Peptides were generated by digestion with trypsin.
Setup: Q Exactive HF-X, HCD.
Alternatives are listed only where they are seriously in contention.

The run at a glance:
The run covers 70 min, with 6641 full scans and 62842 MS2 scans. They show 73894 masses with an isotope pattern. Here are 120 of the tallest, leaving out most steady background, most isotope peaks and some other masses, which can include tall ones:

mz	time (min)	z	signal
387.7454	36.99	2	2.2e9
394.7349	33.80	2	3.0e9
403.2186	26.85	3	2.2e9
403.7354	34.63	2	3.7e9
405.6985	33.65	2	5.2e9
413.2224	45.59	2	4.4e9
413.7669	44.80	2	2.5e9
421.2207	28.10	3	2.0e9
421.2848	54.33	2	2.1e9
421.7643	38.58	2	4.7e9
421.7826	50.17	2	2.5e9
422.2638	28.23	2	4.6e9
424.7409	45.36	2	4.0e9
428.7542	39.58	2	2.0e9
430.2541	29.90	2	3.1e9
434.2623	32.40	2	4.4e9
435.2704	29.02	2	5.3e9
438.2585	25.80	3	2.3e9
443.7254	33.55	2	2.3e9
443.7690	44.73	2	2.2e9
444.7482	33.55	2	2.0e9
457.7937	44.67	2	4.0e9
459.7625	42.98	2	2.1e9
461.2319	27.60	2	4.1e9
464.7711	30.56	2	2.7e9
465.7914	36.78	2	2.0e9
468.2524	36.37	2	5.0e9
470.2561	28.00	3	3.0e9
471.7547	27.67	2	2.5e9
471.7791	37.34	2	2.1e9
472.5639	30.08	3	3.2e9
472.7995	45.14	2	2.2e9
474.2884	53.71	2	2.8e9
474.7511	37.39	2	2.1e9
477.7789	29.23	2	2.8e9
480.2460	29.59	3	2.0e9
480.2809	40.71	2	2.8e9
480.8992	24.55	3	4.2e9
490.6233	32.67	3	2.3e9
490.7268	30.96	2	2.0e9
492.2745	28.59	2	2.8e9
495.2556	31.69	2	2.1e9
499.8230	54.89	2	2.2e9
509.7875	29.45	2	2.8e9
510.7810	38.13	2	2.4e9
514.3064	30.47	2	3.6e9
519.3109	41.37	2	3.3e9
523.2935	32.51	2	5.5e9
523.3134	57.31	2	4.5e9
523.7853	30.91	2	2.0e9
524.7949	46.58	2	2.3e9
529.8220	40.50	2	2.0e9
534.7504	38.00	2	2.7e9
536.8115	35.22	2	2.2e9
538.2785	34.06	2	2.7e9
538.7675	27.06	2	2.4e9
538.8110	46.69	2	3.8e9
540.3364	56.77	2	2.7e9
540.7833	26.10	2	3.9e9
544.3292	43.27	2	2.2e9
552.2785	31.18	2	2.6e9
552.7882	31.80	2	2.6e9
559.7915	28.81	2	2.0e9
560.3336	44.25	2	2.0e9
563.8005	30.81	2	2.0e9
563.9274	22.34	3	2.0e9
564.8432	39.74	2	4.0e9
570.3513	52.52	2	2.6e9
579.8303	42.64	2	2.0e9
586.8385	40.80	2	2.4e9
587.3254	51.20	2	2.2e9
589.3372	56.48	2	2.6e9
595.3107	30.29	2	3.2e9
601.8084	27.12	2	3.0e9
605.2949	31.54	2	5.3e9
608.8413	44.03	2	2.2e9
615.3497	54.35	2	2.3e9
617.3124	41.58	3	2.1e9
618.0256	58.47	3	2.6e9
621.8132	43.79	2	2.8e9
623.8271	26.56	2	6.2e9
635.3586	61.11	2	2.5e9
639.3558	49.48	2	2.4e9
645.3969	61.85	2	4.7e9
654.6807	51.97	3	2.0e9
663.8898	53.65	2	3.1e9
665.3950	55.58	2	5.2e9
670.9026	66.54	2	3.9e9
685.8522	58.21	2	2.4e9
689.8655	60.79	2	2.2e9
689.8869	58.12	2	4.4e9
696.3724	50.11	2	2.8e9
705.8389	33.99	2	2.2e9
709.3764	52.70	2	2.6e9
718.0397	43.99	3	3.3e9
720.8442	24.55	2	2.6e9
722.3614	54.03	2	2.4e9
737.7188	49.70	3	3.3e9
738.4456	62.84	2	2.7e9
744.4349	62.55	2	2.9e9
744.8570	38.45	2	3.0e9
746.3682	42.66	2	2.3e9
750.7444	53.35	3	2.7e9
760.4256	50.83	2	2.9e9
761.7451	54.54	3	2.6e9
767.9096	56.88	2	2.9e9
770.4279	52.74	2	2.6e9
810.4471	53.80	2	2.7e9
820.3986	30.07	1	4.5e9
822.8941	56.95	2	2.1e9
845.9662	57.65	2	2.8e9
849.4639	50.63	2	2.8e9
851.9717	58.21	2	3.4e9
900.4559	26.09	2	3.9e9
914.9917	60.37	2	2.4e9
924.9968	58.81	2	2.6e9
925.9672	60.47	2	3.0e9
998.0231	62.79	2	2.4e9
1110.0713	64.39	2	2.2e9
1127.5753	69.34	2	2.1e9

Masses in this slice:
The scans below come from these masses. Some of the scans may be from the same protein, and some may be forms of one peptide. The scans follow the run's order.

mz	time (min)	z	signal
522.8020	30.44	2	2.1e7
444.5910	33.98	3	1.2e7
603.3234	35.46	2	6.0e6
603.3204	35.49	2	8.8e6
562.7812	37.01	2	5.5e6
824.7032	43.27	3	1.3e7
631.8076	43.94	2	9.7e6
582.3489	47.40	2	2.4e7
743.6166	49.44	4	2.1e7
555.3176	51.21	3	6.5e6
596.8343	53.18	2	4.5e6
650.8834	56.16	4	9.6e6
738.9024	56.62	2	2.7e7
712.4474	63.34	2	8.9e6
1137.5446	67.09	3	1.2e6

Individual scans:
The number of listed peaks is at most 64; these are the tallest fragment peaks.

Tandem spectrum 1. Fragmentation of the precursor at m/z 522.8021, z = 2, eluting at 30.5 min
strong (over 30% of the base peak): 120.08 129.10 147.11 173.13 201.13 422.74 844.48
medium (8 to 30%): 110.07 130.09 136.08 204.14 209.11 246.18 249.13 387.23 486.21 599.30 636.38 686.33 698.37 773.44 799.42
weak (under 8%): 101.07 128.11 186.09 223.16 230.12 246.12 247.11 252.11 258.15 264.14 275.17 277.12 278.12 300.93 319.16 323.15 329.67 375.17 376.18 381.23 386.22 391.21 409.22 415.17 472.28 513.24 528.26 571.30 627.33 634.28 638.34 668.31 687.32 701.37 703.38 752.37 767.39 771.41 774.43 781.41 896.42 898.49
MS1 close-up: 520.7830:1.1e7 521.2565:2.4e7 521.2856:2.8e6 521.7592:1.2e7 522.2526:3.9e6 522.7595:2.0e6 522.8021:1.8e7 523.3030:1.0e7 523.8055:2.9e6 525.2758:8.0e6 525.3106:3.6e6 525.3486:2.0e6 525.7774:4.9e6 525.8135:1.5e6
Fragment assignments: 147.11 [y1], 246.18 [y2], 636.38 [y5], 773.44 [y6], 387.23 [y6^2], 844.48 [y7], 422.74 [y7^2], 472.28 [y8^2], 201.13 [b2], 686.33 [b6], 799.42 [b7], 898.49 [b8], 129.10 [y1-H2O], 130.09 [y1-NH3], 781.41 [b7-H2O], 391.21 [b7-H2O^2], 173.13 [a2], 209.11 [int AH], 278.12 [int NY], 323.15 [int AHN], 486.21 [int AHNY], 528.26 [int HNYL], 110.07 [imm H], 136.08 [imm Y]
Possible identities:
  TVAHNYLVK, 0.99
Protein: ABC transporter permease/substrate-binding protein (RAK27_00120, A0AAW9JP06)

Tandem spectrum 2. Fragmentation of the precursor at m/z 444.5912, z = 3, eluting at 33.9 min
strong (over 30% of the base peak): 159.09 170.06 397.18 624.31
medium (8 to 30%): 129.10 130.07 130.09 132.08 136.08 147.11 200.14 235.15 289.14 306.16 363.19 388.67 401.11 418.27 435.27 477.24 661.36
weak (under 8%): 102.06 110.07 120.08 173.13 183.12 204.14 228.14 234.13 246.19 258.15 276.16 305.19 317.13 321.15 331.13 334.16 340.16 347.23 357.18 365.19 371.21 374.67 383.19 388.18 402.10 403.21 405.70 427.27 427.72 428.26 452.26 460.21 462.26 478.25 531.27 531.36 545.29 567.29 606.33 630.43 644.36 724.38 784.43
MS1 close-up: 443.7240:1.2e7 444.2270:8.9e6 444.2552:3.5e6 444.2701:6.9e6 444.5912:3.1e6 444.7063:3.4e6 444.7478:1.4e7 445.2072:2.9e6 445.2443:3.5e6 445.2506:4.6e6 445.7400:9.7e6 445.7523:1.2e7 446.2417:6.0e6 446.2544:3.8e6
Fragment assignments: 147.11 [y1], 276.16 [y2], 545.29 [y9^2], 428.26 [b4], 130.09 [y1-NH3], 258.15 [y2-H2O], 130.07 [y2-NH3^2], 110.07 [imm H], 136.08 [imm Y]
Possible identities:
  IKGELYHLTEK picked at isotope +1, 0.30
  GTELALSELLTGK, 0.10
The evidence is split between these peptides.
Protein: Gamma-glutamylcyclotransferase family protein (RAK27_12555, A0AAW9K8B7), if the peptide is right

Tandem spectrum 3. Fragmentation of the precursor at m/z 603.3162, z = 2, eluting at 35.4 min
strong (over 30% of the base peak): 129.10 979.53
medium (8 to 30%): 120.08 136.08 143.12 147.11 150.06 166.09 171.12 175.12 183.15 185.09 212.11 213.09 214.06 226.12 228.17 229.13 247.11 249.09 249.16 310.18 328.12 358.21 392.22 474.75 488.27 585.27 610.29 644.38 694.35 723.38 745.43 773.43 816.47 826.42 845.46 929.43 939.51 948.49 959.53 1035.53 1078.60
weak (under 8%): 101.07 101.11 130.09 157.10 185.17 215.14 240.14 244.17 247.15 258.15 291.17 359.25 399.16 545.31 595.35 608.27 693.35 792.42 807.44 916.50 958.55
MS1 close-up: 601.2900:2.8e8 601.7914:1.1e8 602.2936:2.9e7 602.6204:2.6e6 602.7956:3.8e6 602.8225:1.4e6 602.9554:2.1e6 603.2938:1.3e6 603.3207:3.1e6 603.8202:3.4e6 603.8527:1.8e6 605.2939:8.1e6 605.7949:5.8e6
Fragment assignments: 147.11 [y1], 310.18 [y2], 610.29 [y5], 723.38 [y6], 948.49 [y8], 474.75 [y8^2], 1035.53 [y9], 171.12 [b2], 258.15 [b3], 129.10 [y1-H2O], 130.09 [y1-NH3], 240.14 [b3-H2O], 143.12 [a2], 101.07 [imm Q], 101.11 [imm K], 136.08 [imm Y]
Possible identities:
  AVSPQLANDYK, 0.99
Protein: ABC transporter permease/substrate-binding protein (RAK27_00120, A0AAW9JP06)

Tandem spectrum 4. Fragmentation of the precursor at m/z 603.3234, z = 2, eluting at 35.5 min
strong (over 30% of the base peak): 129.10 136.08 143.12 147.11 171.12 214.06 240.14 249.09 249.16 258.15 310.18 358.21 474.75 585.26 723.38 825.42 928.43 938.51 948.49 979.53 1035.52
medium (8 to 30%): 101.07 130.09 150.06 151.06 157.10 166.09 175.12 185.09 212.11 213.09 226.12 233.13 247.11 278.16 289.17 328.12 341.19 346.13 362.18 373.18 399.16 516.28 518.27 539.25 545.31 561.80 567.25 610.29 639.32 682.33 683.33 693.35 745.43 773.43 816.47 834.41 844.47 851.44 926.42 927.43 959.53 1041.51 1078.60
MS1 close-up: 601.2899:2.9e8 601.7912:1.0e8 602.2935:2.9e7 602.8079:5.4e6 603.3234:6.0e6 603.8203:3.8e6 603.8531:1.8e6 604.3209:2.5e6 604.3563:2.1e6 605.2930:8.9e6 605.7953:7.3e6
The same precursor as scan 3 and at about the same time. The peaks in common include scan 3's b3, y1, y2, y5, y6, y8, y8^2 and y9.
Fragment assignments: 147.11 [y1], 310.18 [y2], 539.25 [y4], 610.29 [y5], 723.38 [y6], 851.44 [y7], 948.49 [y8], 474.75 [y8^2], 1035.52 [y9], 518.27 [y9^2], 171.12 [b2], 258.15 [b3], 129.10 [y1-H2O], 130.09 [y1-NH3], 834.41 [y7-NH3], 240.14 [b3-H2O], 1041.51 [b10-H2O], 143.12 [a2], 639.32 [int PQLAND], 101.07 [imm Q], 136.08 [imm Y]
Possible identities:
  AVSPQLANDYK, 0.99
Protein: ABC transporter permease/substrate-binding protein (RAK27_00120, A0AAW9JP06)

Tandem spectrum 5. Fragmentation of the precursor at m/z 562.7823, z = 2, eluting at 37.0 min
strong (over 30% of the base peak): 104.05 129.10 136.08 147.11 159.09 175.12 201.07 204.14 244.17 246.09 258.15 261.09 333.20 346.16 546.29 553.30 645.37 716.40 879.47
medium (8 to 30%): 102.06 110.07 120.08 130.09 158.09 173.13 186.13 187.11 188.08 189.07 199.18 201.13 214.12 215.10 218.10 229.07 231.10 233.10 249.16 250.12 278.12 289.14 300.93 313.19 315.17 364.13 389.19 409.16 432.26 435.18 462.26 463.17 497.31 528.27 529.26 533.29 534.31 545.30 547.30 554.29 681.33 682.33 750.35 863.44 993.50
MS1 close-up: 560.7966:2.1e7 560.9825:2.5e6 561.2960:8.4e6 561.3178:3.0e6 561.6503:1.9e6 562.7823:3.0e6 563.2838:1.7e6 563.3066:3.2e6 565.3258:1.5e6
Fragment assignments: 147.11 [y1], 204.14 [y2], 432.26 [y4], 645.37 [y6], 716.40 [y7], 879.47 [y8], 993.50 [y9], 246.09 [b2], 409.16 [b3], 129.10 [y1-H2O], 130.09 [y1-NH3], 186.13 [y2-H2O], 187.11 [y2-NH3], 315.17 [y3-H2O], 229.07 [b2-NH3], 463.17 [b4-NH3], 218.10 [a2], 214.12 [int VN], 250.12 [int NY-CO], 278.12 [int NY], 313.19 [int VNV], 102.06 [imm E], 104.05 [imm M], 136.08 [imm Y]
Possible identities:
  MNYAVNVEGK, 0.99
Protein: ABC transporter permease/substrate-binding protein (RAK27_00120, A0AAW9JP06)

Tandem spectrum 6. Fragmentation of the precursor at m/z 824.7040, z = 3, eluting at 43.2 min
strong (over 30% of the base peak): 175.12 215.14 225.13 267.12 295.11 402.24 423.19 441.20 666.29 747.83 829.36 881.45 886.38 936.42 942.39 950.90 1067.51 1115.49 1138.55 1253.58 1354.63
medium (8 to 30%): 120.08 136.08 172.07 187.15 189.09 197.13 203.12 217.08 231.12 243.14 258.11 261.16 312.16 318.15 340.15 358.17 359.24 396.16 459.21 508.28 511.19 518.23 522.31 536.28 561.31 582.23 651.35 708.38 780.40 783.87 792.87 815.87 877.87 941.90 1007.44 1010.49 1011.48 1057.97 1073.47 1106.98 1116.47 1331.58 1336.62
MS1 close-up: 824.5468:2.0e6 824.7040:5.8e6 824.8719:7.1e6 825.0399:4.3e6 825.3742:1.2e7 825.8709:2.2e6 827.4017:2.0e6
Fragment assignments: 175.12 [y1], 936.42 [y7], 1073.47 [y8], 1331.58 [y11], 666.29 [y11^2], 747.83 [y12^2], 829.36 [y13^2], 886.38 [y14^2], 950.90 [y15^2], 1007.44 [y16^2], 1057.97 [y17^2], 1115.49 [y18^2], 243.14 [b2], 358.17 [b3], 459.21 [b4], 877.87 [y14-NH3^2], 941.90 [y15-H2O^2], 942.39 [y15-NH3^2], 1106.98 [y18-NH3^2], 225.13 [b2-H2O], 340.15 [b3-H2O], 441.20 [b4-H2O], 215.14 [a2], 189.09 [int DT-CO], 217.08 [int DT], 136.08 [imm Y]
Possible identities:
  ELDTLENYYGSNHPENEYER, 0.99
Protein: Gamma-glutamylcyclotransferase family protein (RAK27_12555, A0AAW9K8B7)
Probable second peptide in the scan: M(ox)FTDAGETEEYALR [z=2] - 295.11 [b2], 359.24 [y3], 396.16 [b3], 511.19 [b4], 522.31 [y4], 582.23 [b5], 651.35 [y5], 780.40 [y6], 881.45 [y7], 1010.49 [y8], 1067.51 [y9], 1138.55 [y10], 1253.58 [y11], 1354.63 [y12]

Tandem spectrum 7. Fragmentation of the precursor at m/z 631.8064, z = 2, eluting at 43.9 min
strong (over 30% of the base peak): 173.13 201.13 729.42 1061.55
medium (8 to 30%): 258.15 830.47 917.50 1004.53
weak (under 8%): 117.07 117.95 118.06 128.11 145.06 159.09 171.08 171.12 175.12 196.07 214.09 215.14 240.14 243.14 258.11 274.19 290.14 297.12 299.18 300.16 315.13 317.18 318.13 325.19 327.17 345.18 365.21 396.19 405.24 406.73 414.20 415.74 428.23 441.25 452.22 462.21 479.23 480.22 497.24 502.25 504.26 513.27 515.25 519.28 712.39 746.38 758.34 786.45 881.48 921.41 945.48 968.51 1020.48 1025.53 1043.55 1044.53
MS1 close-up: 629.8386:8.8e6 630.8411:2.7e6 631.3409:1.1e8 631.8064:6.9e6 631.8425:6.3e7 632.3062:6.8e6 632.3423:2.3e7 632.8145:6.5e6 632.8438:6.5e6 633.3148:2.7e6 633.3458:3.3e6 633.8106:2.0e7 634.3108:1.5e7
Fragment assignments: 175.12 [y1], 758.34 [y5], 921.41 [y6], 1020.48 [y7], 243.14 [b2], 215.14 [a2]
Possible identities:
  IEVYC(cam)YPYR, 0.90
Protein: Gamma-glutamylcyclotransferase family protein (RAK27_12555, A0AAW9K8B7)
Probable second peptide in the scan: SLGSSTPINMVR [z=2] - 201.13 [b2], 258.15 [b3], 274.19 [y2], 345.18 [b4], 405.24 [y3], 519.28 [y4], 729.42 [y6], 830.47 [y7], 917.50 [y8], 1004.53 [y9], 1061.55 [y10]

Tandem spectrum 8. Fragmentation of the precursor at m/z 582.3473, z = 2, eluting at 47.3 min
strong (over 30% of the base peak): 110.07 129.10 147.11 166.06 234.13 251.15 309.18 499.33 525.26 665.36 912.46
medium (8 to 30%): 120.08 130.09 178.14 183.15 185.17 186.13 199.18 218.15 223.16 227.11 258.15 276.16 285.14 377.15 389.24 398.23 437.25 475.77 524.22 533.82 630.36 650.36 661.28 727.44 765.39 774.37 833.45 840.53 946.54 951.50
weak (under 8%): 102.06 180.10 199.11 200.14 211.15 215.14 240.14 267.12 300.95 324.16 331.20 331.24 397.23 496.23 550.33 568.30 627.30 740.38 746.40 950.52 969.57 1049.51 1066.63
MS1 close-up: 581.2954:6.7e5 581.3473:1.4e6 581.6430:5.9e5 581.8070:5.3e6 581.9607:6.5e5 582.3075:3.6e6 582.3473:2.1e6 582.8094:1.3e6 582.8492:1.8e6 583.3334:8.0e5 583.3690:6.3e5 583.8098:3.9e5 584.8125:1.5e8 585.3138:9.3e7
Fragment assignments: none made
Possible identities: unidentified

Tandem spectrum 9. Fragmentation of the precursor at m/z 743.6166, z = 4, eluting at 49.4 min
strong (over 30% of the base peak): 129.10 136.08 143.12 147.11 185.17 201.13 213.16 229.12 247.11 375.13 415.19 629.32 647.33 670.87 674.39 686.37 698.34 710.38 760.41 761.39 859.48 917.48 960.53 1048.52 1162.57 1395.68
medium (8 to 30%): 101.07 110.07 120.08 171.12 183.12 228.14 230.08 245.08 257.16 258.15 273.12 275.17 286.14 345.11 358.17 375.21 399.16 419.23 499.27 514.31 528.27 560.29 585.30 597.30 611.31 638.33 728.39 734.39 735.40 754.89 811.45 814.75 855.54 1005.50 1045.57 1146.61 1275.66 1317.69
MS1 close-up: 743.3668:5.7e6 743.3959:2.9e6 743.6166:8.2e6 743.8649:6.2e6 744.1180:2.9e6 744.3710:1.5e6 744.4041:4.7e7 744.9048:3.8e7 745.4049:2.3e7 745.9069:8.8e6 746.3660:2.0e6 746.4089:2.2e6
Fragment assignments: 147.11 [y1], 275.17 [y2], 674.39 [y6], 811.45 [y7], 499.27 [y8^2], 585.30 [y10^2], 1395.68 [y12], 698.34 [y12^2], 754.89 [y13^2], 814.75 [y21^3], 229.12 [b2], 129.10 [y1-H2O], 257.16 [y2-H2O], 258.15 [y2-NH3], 201.13 [a2], 345.11 [int DND], 101.07 [imm Q], 110.07 [imm H], 120.08 [imm F], 136.08 [imm Y]
Possible identities:
  IDNDASFAQHSLYLPEGDWHSQALQK picked at isotope +1, 0.85
Protein: Gamma-glutamylcyclotransferase family protein (RAK27_12555, A0AAW9K8B7)

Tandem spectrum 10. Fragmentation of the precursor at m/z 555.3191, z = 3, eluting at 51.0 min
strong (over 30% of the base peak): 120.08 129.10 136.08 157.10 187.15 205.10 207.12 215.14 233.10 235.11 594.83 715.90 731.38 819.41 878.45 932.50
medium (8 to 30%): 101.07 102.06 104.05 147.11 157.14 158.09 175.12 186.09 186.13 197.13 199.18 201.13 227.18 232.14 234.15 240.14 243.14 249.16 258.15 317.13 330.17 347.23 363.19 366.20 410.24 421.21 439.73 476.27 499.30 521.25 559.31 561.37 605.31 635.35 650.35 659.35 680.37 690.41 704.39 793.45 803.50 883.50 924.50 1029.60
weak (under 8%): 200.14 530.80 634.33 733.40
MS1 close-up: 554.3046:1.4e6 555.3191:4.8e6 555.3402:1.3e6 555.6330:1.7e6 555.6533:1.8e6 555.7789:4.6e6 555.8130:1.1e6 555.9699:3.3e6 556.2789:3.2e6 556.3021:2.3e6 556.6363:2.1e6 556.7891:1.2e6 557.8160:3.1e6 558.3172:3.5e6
Fragment assignments: 147.11 [y1], 234.15 [y2], 347.23 [y3], 561.37 [y5], 690.41 [y6], 803.50 [y7], 1029.60 [y9], 215.14 [b2], 635.35 [b5], 659.35 [b11^2], 715.90 [b12^2], 129.10 [y1-H2O], 197.13 [b2-H2O], 650.35 [b11-H2O^2], 187.15 [a2], 421.21 [int EKY], 102.06 [imm E], 136.08 [imm Y]
Possible identities:
  TIEKYPELETILSK, 0.99
Protein: ABC transporter permease/substrate-binding protein (RAK27_00120, A0AAW9JP06)
Probable second peptide in the scan: TMFPLGGMEK [z=2] - 233.10 [b2], 521.25 [y5], 634.33 [y6], 731.38 [y7], 878.45 [y8]

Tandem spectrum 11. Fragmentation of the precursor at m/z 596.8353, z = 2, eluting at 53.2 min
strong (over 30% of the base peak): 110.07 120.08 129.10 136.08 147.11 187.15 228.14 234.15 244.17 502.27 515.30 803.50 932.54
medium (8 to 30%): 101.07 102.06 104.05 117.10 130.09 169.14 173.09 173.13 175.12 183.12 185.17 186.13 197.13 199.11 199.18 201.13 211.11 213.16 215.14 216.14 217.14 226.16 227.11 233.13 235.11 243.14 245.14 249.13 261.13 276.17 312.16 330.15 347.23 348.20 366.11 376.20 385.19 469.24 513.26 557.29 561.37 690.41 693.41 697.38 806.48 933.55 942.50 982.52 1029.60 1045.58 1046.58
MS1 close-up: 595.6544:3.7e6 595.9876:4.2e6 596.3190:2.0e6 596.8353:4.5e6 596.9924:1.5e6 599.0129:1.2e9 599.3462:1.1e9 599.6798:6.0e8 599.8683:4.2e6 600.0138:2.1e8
Compared with scan 10, this peptide measures about 471.28 Da lighter. The peaks in common include scan 10's y1, y2, y3, y5, y6, y7 and y9.
Fragment assignments: 147.11 [y1], 234.15 [y2], 347.23 [y3], 561.37 [y5], 690.41 [y6], 803.50 [y7], 932.54 [y8], 1029.60 [y9], 515.30 [y9^2], 261.13 [b2], 129.10 [y1-H2O], 130.09 [y1-NH3], 216.14 [y2-H2O], 233.13 [a2], 102.06 [imm E], 136.08 [imm Y]
Possible identities:
  YPELETILSK, 0.99
Protein: ABC transporter permease/substrate-binding protein (RAK27_00120, A0AAW9JP06)

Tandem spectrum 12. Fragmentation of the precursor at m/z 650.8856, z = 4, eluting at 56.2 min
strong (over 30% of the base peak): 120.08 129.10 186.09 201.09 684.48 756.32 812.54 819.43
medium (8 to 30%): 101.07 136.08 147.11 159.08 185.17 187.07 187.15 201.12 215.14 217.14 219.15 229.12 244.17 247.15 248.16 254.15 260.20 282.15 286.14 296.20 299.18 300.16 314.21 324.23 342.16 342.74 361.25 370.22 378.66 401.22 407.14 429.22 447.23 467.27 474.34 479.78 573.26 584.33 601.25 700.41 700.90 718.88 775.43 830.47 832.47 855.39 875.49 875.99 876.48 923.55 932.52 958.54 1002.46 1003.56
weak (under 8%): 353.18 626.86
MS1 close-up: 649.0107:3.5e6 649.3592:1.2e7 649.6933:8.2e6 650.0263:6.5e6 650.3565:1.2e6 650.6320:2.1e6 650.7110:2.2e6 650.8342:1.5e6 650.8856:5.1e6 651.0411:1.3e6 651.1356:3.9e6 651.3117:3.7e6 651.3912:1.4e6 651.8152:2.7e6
Fragment assignments: 147.11 [y1], 248.16 [y2], 361.25 [y3], 474.34 [y4], 684.48 [y6], 342.74 [y6^2], 812.54 [y8], 215.14 [b2], 314.21 [b3], 700.41 [b12^2], 467.27 [b12^3], 830.47 [b14^2], 129.10 [y1-H2O], 296.20 [b3-H2O], 187.15 [a2], 324.23 [int PLL], 101.07 [imm Q], 120.08 [imm F], 136.08 [imm Y]
Possible identities:
  LTVLKDDKELFPPYQGAPLLLTK picked at isotope +1, 0.90
Protein: ABC transporter permease/substrate-binding protein (RAK27_00120, A0AAW9JP06)

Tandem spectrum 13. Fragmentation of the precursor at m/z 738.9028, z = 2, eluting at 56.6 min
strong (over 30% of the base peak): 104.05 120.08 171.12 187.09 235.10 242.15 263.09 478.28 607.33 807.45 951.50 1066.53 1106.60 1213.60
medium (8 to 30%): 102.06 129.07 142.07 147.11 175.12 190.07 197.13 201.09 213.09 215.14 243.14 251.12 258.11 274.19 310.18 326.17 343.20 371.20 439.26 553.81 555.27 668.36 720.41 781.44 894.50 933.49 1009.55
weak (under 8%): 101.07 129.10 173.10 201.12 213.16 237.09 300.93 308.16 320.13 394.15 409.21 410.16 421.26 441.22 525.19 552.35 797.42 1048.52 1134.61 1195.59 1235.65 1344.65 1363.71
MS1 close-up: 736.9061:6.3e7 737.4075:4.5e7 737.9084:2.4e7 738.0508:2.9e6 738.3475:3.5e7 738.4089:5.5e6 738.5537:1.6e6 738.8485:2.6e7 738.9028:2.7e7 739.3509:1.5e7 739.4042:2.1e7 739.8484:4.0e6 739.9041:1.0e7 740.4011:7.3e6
Fragment assignments: 147.11 [y1], 310.18 [y2], 441.22 [y3], 555.27 [y4], 668.36 [y5], 781.44 [y6], 1009.55 [y8], 1106.60 [y9], 553.81 [y9^2], 1235.65 [y10], 1363.71 [y12], 171.12 [b2], 242.15 [b3], 371.20 [b4], 129.10 [y1-H2O], 343.20 [a4], 258.11 [int GAE], 326.17 [int PDI], 439.26 [int PDIL], 552.35 [int PDILI], 102.06 [imm E], 104.05 [imm M]
Possible identities:
  LGAEPDILINMYK, 0.95
Protein: ABC transporter permease/substrate-binding protein (RAK27_00120, A0AAW9JP06)
Probable second peptide in the scan: MMFDGSSIEGFVR [z=2] - 175.12 [y1], 263.09 [b2], 274.19 [y2], 410.16 [b3], 421.26 [y3], 478.28 [y4], 525.19 [b4], 607.33 [y5], 720.41 [y6], 807.45 [y7], 951.50 [y9], 1066.53 [y10], 1213.60 [y11], 1344.65 [y12]

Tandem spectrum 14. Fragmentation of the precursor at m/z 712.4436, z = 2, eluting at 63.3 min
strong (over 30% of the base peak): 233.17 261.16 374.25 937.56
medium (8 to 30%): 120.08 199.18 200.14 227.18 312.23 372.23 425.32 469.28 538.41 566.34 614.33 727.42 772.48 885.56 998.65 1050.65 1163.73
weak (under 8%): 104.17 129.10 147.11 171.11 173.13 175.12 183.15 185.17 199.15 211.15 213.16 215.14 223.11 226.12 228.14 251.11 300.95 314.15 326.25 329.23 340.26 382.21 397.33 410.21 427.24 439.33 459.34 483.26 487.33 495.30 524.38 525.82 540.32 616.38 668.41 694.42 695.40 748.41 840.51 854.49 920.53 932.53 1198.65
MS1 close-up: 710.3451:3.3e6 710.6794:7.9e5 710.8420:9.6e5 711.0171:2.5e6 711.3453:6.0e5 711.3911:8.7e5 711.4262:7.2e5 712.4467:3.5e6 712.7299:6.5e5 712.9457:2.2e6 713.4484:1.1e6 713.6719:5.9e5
Fragment assignments: 147.11 [y1], 372.23 [y3], 614.33 [y5], 727.42 [y6], 840.51 [y7], 937.56 [y8], 469.28 [y8^2], 1050.65 [y9], 525.82 [y9^2], 1163.73 [y10], 261.16 [b2], 374.25 [b3], 487.33 [b4], 129.10 [y1-H2O], 483.26 [y4-NH3], 920.53 [y8-NH3], 233.17 [a2], 459.34 [a4], 183.15 [int LP-CO], 199.18 [int IL-CO], 200.14 [int LN-CO], 211.15 [int LP], 226.12 [int QP], 227.18 [int IL], 228.14 [int LN], 340.26 [int ILL], 566.34 [int PLLNQ], 120.08 [imm F]
Possible identities:
  FILLPLLNQPQK, 0.98
Protein: ABC transporter permease/substrate-binding protein (RAK27_00120, A0AAW9JP06)

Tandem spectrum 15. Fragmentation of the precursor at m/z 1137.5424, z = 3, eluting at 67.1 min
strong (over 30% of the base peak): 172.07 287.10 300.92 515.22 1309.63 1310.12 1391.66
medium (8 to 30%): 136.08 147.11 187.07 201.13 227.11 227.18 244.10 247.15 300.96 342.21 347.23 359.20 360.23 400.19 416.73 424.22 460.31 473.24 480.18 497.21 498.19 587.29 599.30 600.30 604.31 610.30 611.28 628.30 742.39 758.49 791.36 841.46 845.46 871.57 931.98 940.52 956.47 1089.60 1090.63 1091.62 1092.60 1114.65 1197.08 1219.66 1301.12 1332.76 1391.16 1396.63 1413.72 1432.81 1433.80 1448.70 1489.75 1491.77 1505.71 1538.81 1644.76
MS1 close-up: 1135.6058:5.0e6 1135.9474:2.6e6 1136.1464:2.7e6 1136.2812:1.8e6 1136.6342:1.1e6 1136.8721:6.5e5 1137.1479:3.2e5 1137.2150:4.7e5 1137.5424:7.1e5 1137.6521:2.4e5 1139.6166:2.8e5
Fragment assignments: 147.11 [y1], 359.20 [y3], 473.24 [y4], 610.30 [y5], 1197.08 [y21^2], 1310.12 [y23^2], 1391.66 [y24^2], 1505.71 [y26^2], 172.07 [b2], 287.10 [b3], 400.19 [b4], 515.22 [b5], 628.30 [b6], 791.36 [b7], 1301.12 [y23-H2O^2], 497.21 [b5-H2O], 498.19 [b5-NH3], 611.28 [b6-NH3], 600.30 [a6], 187.07 [int N(deam)A], 201.13 [int TV], 227.11 [int PE], 342.21 [int IDI], 136.08 [imm Y]
Possible identities:
  NGDIDIYPEFTGTVLETFLEEN(deam)AETHNPDK picked at isotope +1, 0.55
  NGDIDIYPEFTGTVLETFLEENAETHNPDK picked at isotope +2, 0.30
Either deamidation, or the instrument picked a heavier isotope.
Protein: ABC transporter permease/substrate-binding protein (RAK27_00120, A0AAW9JP06)

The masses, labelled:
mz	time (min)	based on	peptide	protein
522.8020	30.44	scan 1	TVAHNYLVK	ABC transporter permease/substrate-binding protein (A0AAW9JP06)
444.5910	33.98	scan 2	IKGELYHLTEK picked at isotope +1 (only a guess)	Gamma-glutamylcyclotransferase family protein (A0AAW9K8B7), if the peptide is right
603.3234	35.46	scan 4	AVSPQLANDYK	ABC transporter permease/substrate-binding protein (A0AAW9JP06)
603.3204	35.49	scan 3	AVSPQLANDYK	ABC transporter permease/substrate-binding protein (A0AAW9JP06)
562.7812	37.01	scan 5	MNYAVNVEGK	ABC transporter permease/substrate-binding protein (A0AAW9JP06)
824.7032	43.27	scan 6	ELDTLENYYGSNHPENEYER	Gamma-glutamylcyclotransferase family protein (A0AAW9K8B7)
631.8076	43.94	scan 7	IEVYC(cam)YPYR	Gamma-glutamylcyclotransferase family protein (A0AAW9K8B7)
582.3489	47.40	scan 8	unknown	-
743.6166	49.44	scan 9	IDNDASFAQHSLYLPEGDWHSQALQK picked at isotope +1	Gamma-glutamylcyclotransferase family protein (A0AAW9K8B7)
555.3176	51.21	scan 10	TIEKYPELETILSK	ABC transporter permease/substrate-binding protein (A0AAW9JP06)
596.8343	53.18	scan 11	YPELETILSK	ABC transporter permease/substrate-binding protein (A0AAW9JP06)
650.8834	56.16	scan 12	LTVLKDDKELFPPYQGAPLLLTK picked at isotope +1	ABC transporter permease/substrate-binding protein (A0AAW9JP06)
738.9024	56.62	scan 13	LGAEPDILINMYK	ABC transporter permease/substrate-binding protein (A0AAW9JP06)
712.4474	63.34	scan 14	FILLPLLNQPQK	ABC transporter permease/substrate-binding protein (A0AAW9JP06)
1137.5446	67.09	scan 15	NGDIDIYPEFTGTVLETFLEEN(deam)AETHNPDK picked at isotope +1 (uncertain)	ABC transporter permease/substrate-binding protein (A0AAW9JP06)

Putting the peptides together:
- Scans 1, 3, 4, 5, 10, 11, 12, 13, 14 and 15: 9 peptides of ABC transporter permease/substrate-binding protein (RAK27_00120, A0AAW9JP06). These scans cover residues 223-234, 242-254, 283-312, 342-352, 429-465, 478-487 and 491-499 of its 505 residues.
- Scans 6, 7 and 9: 3 peptides of Gamma-glutamylcyclotransferase family protein (RAK27_12555, A0AAW9K8B7). These scans cover residues 77-96 and 115-149 of its 151 residues. Scan 2 may belong here too.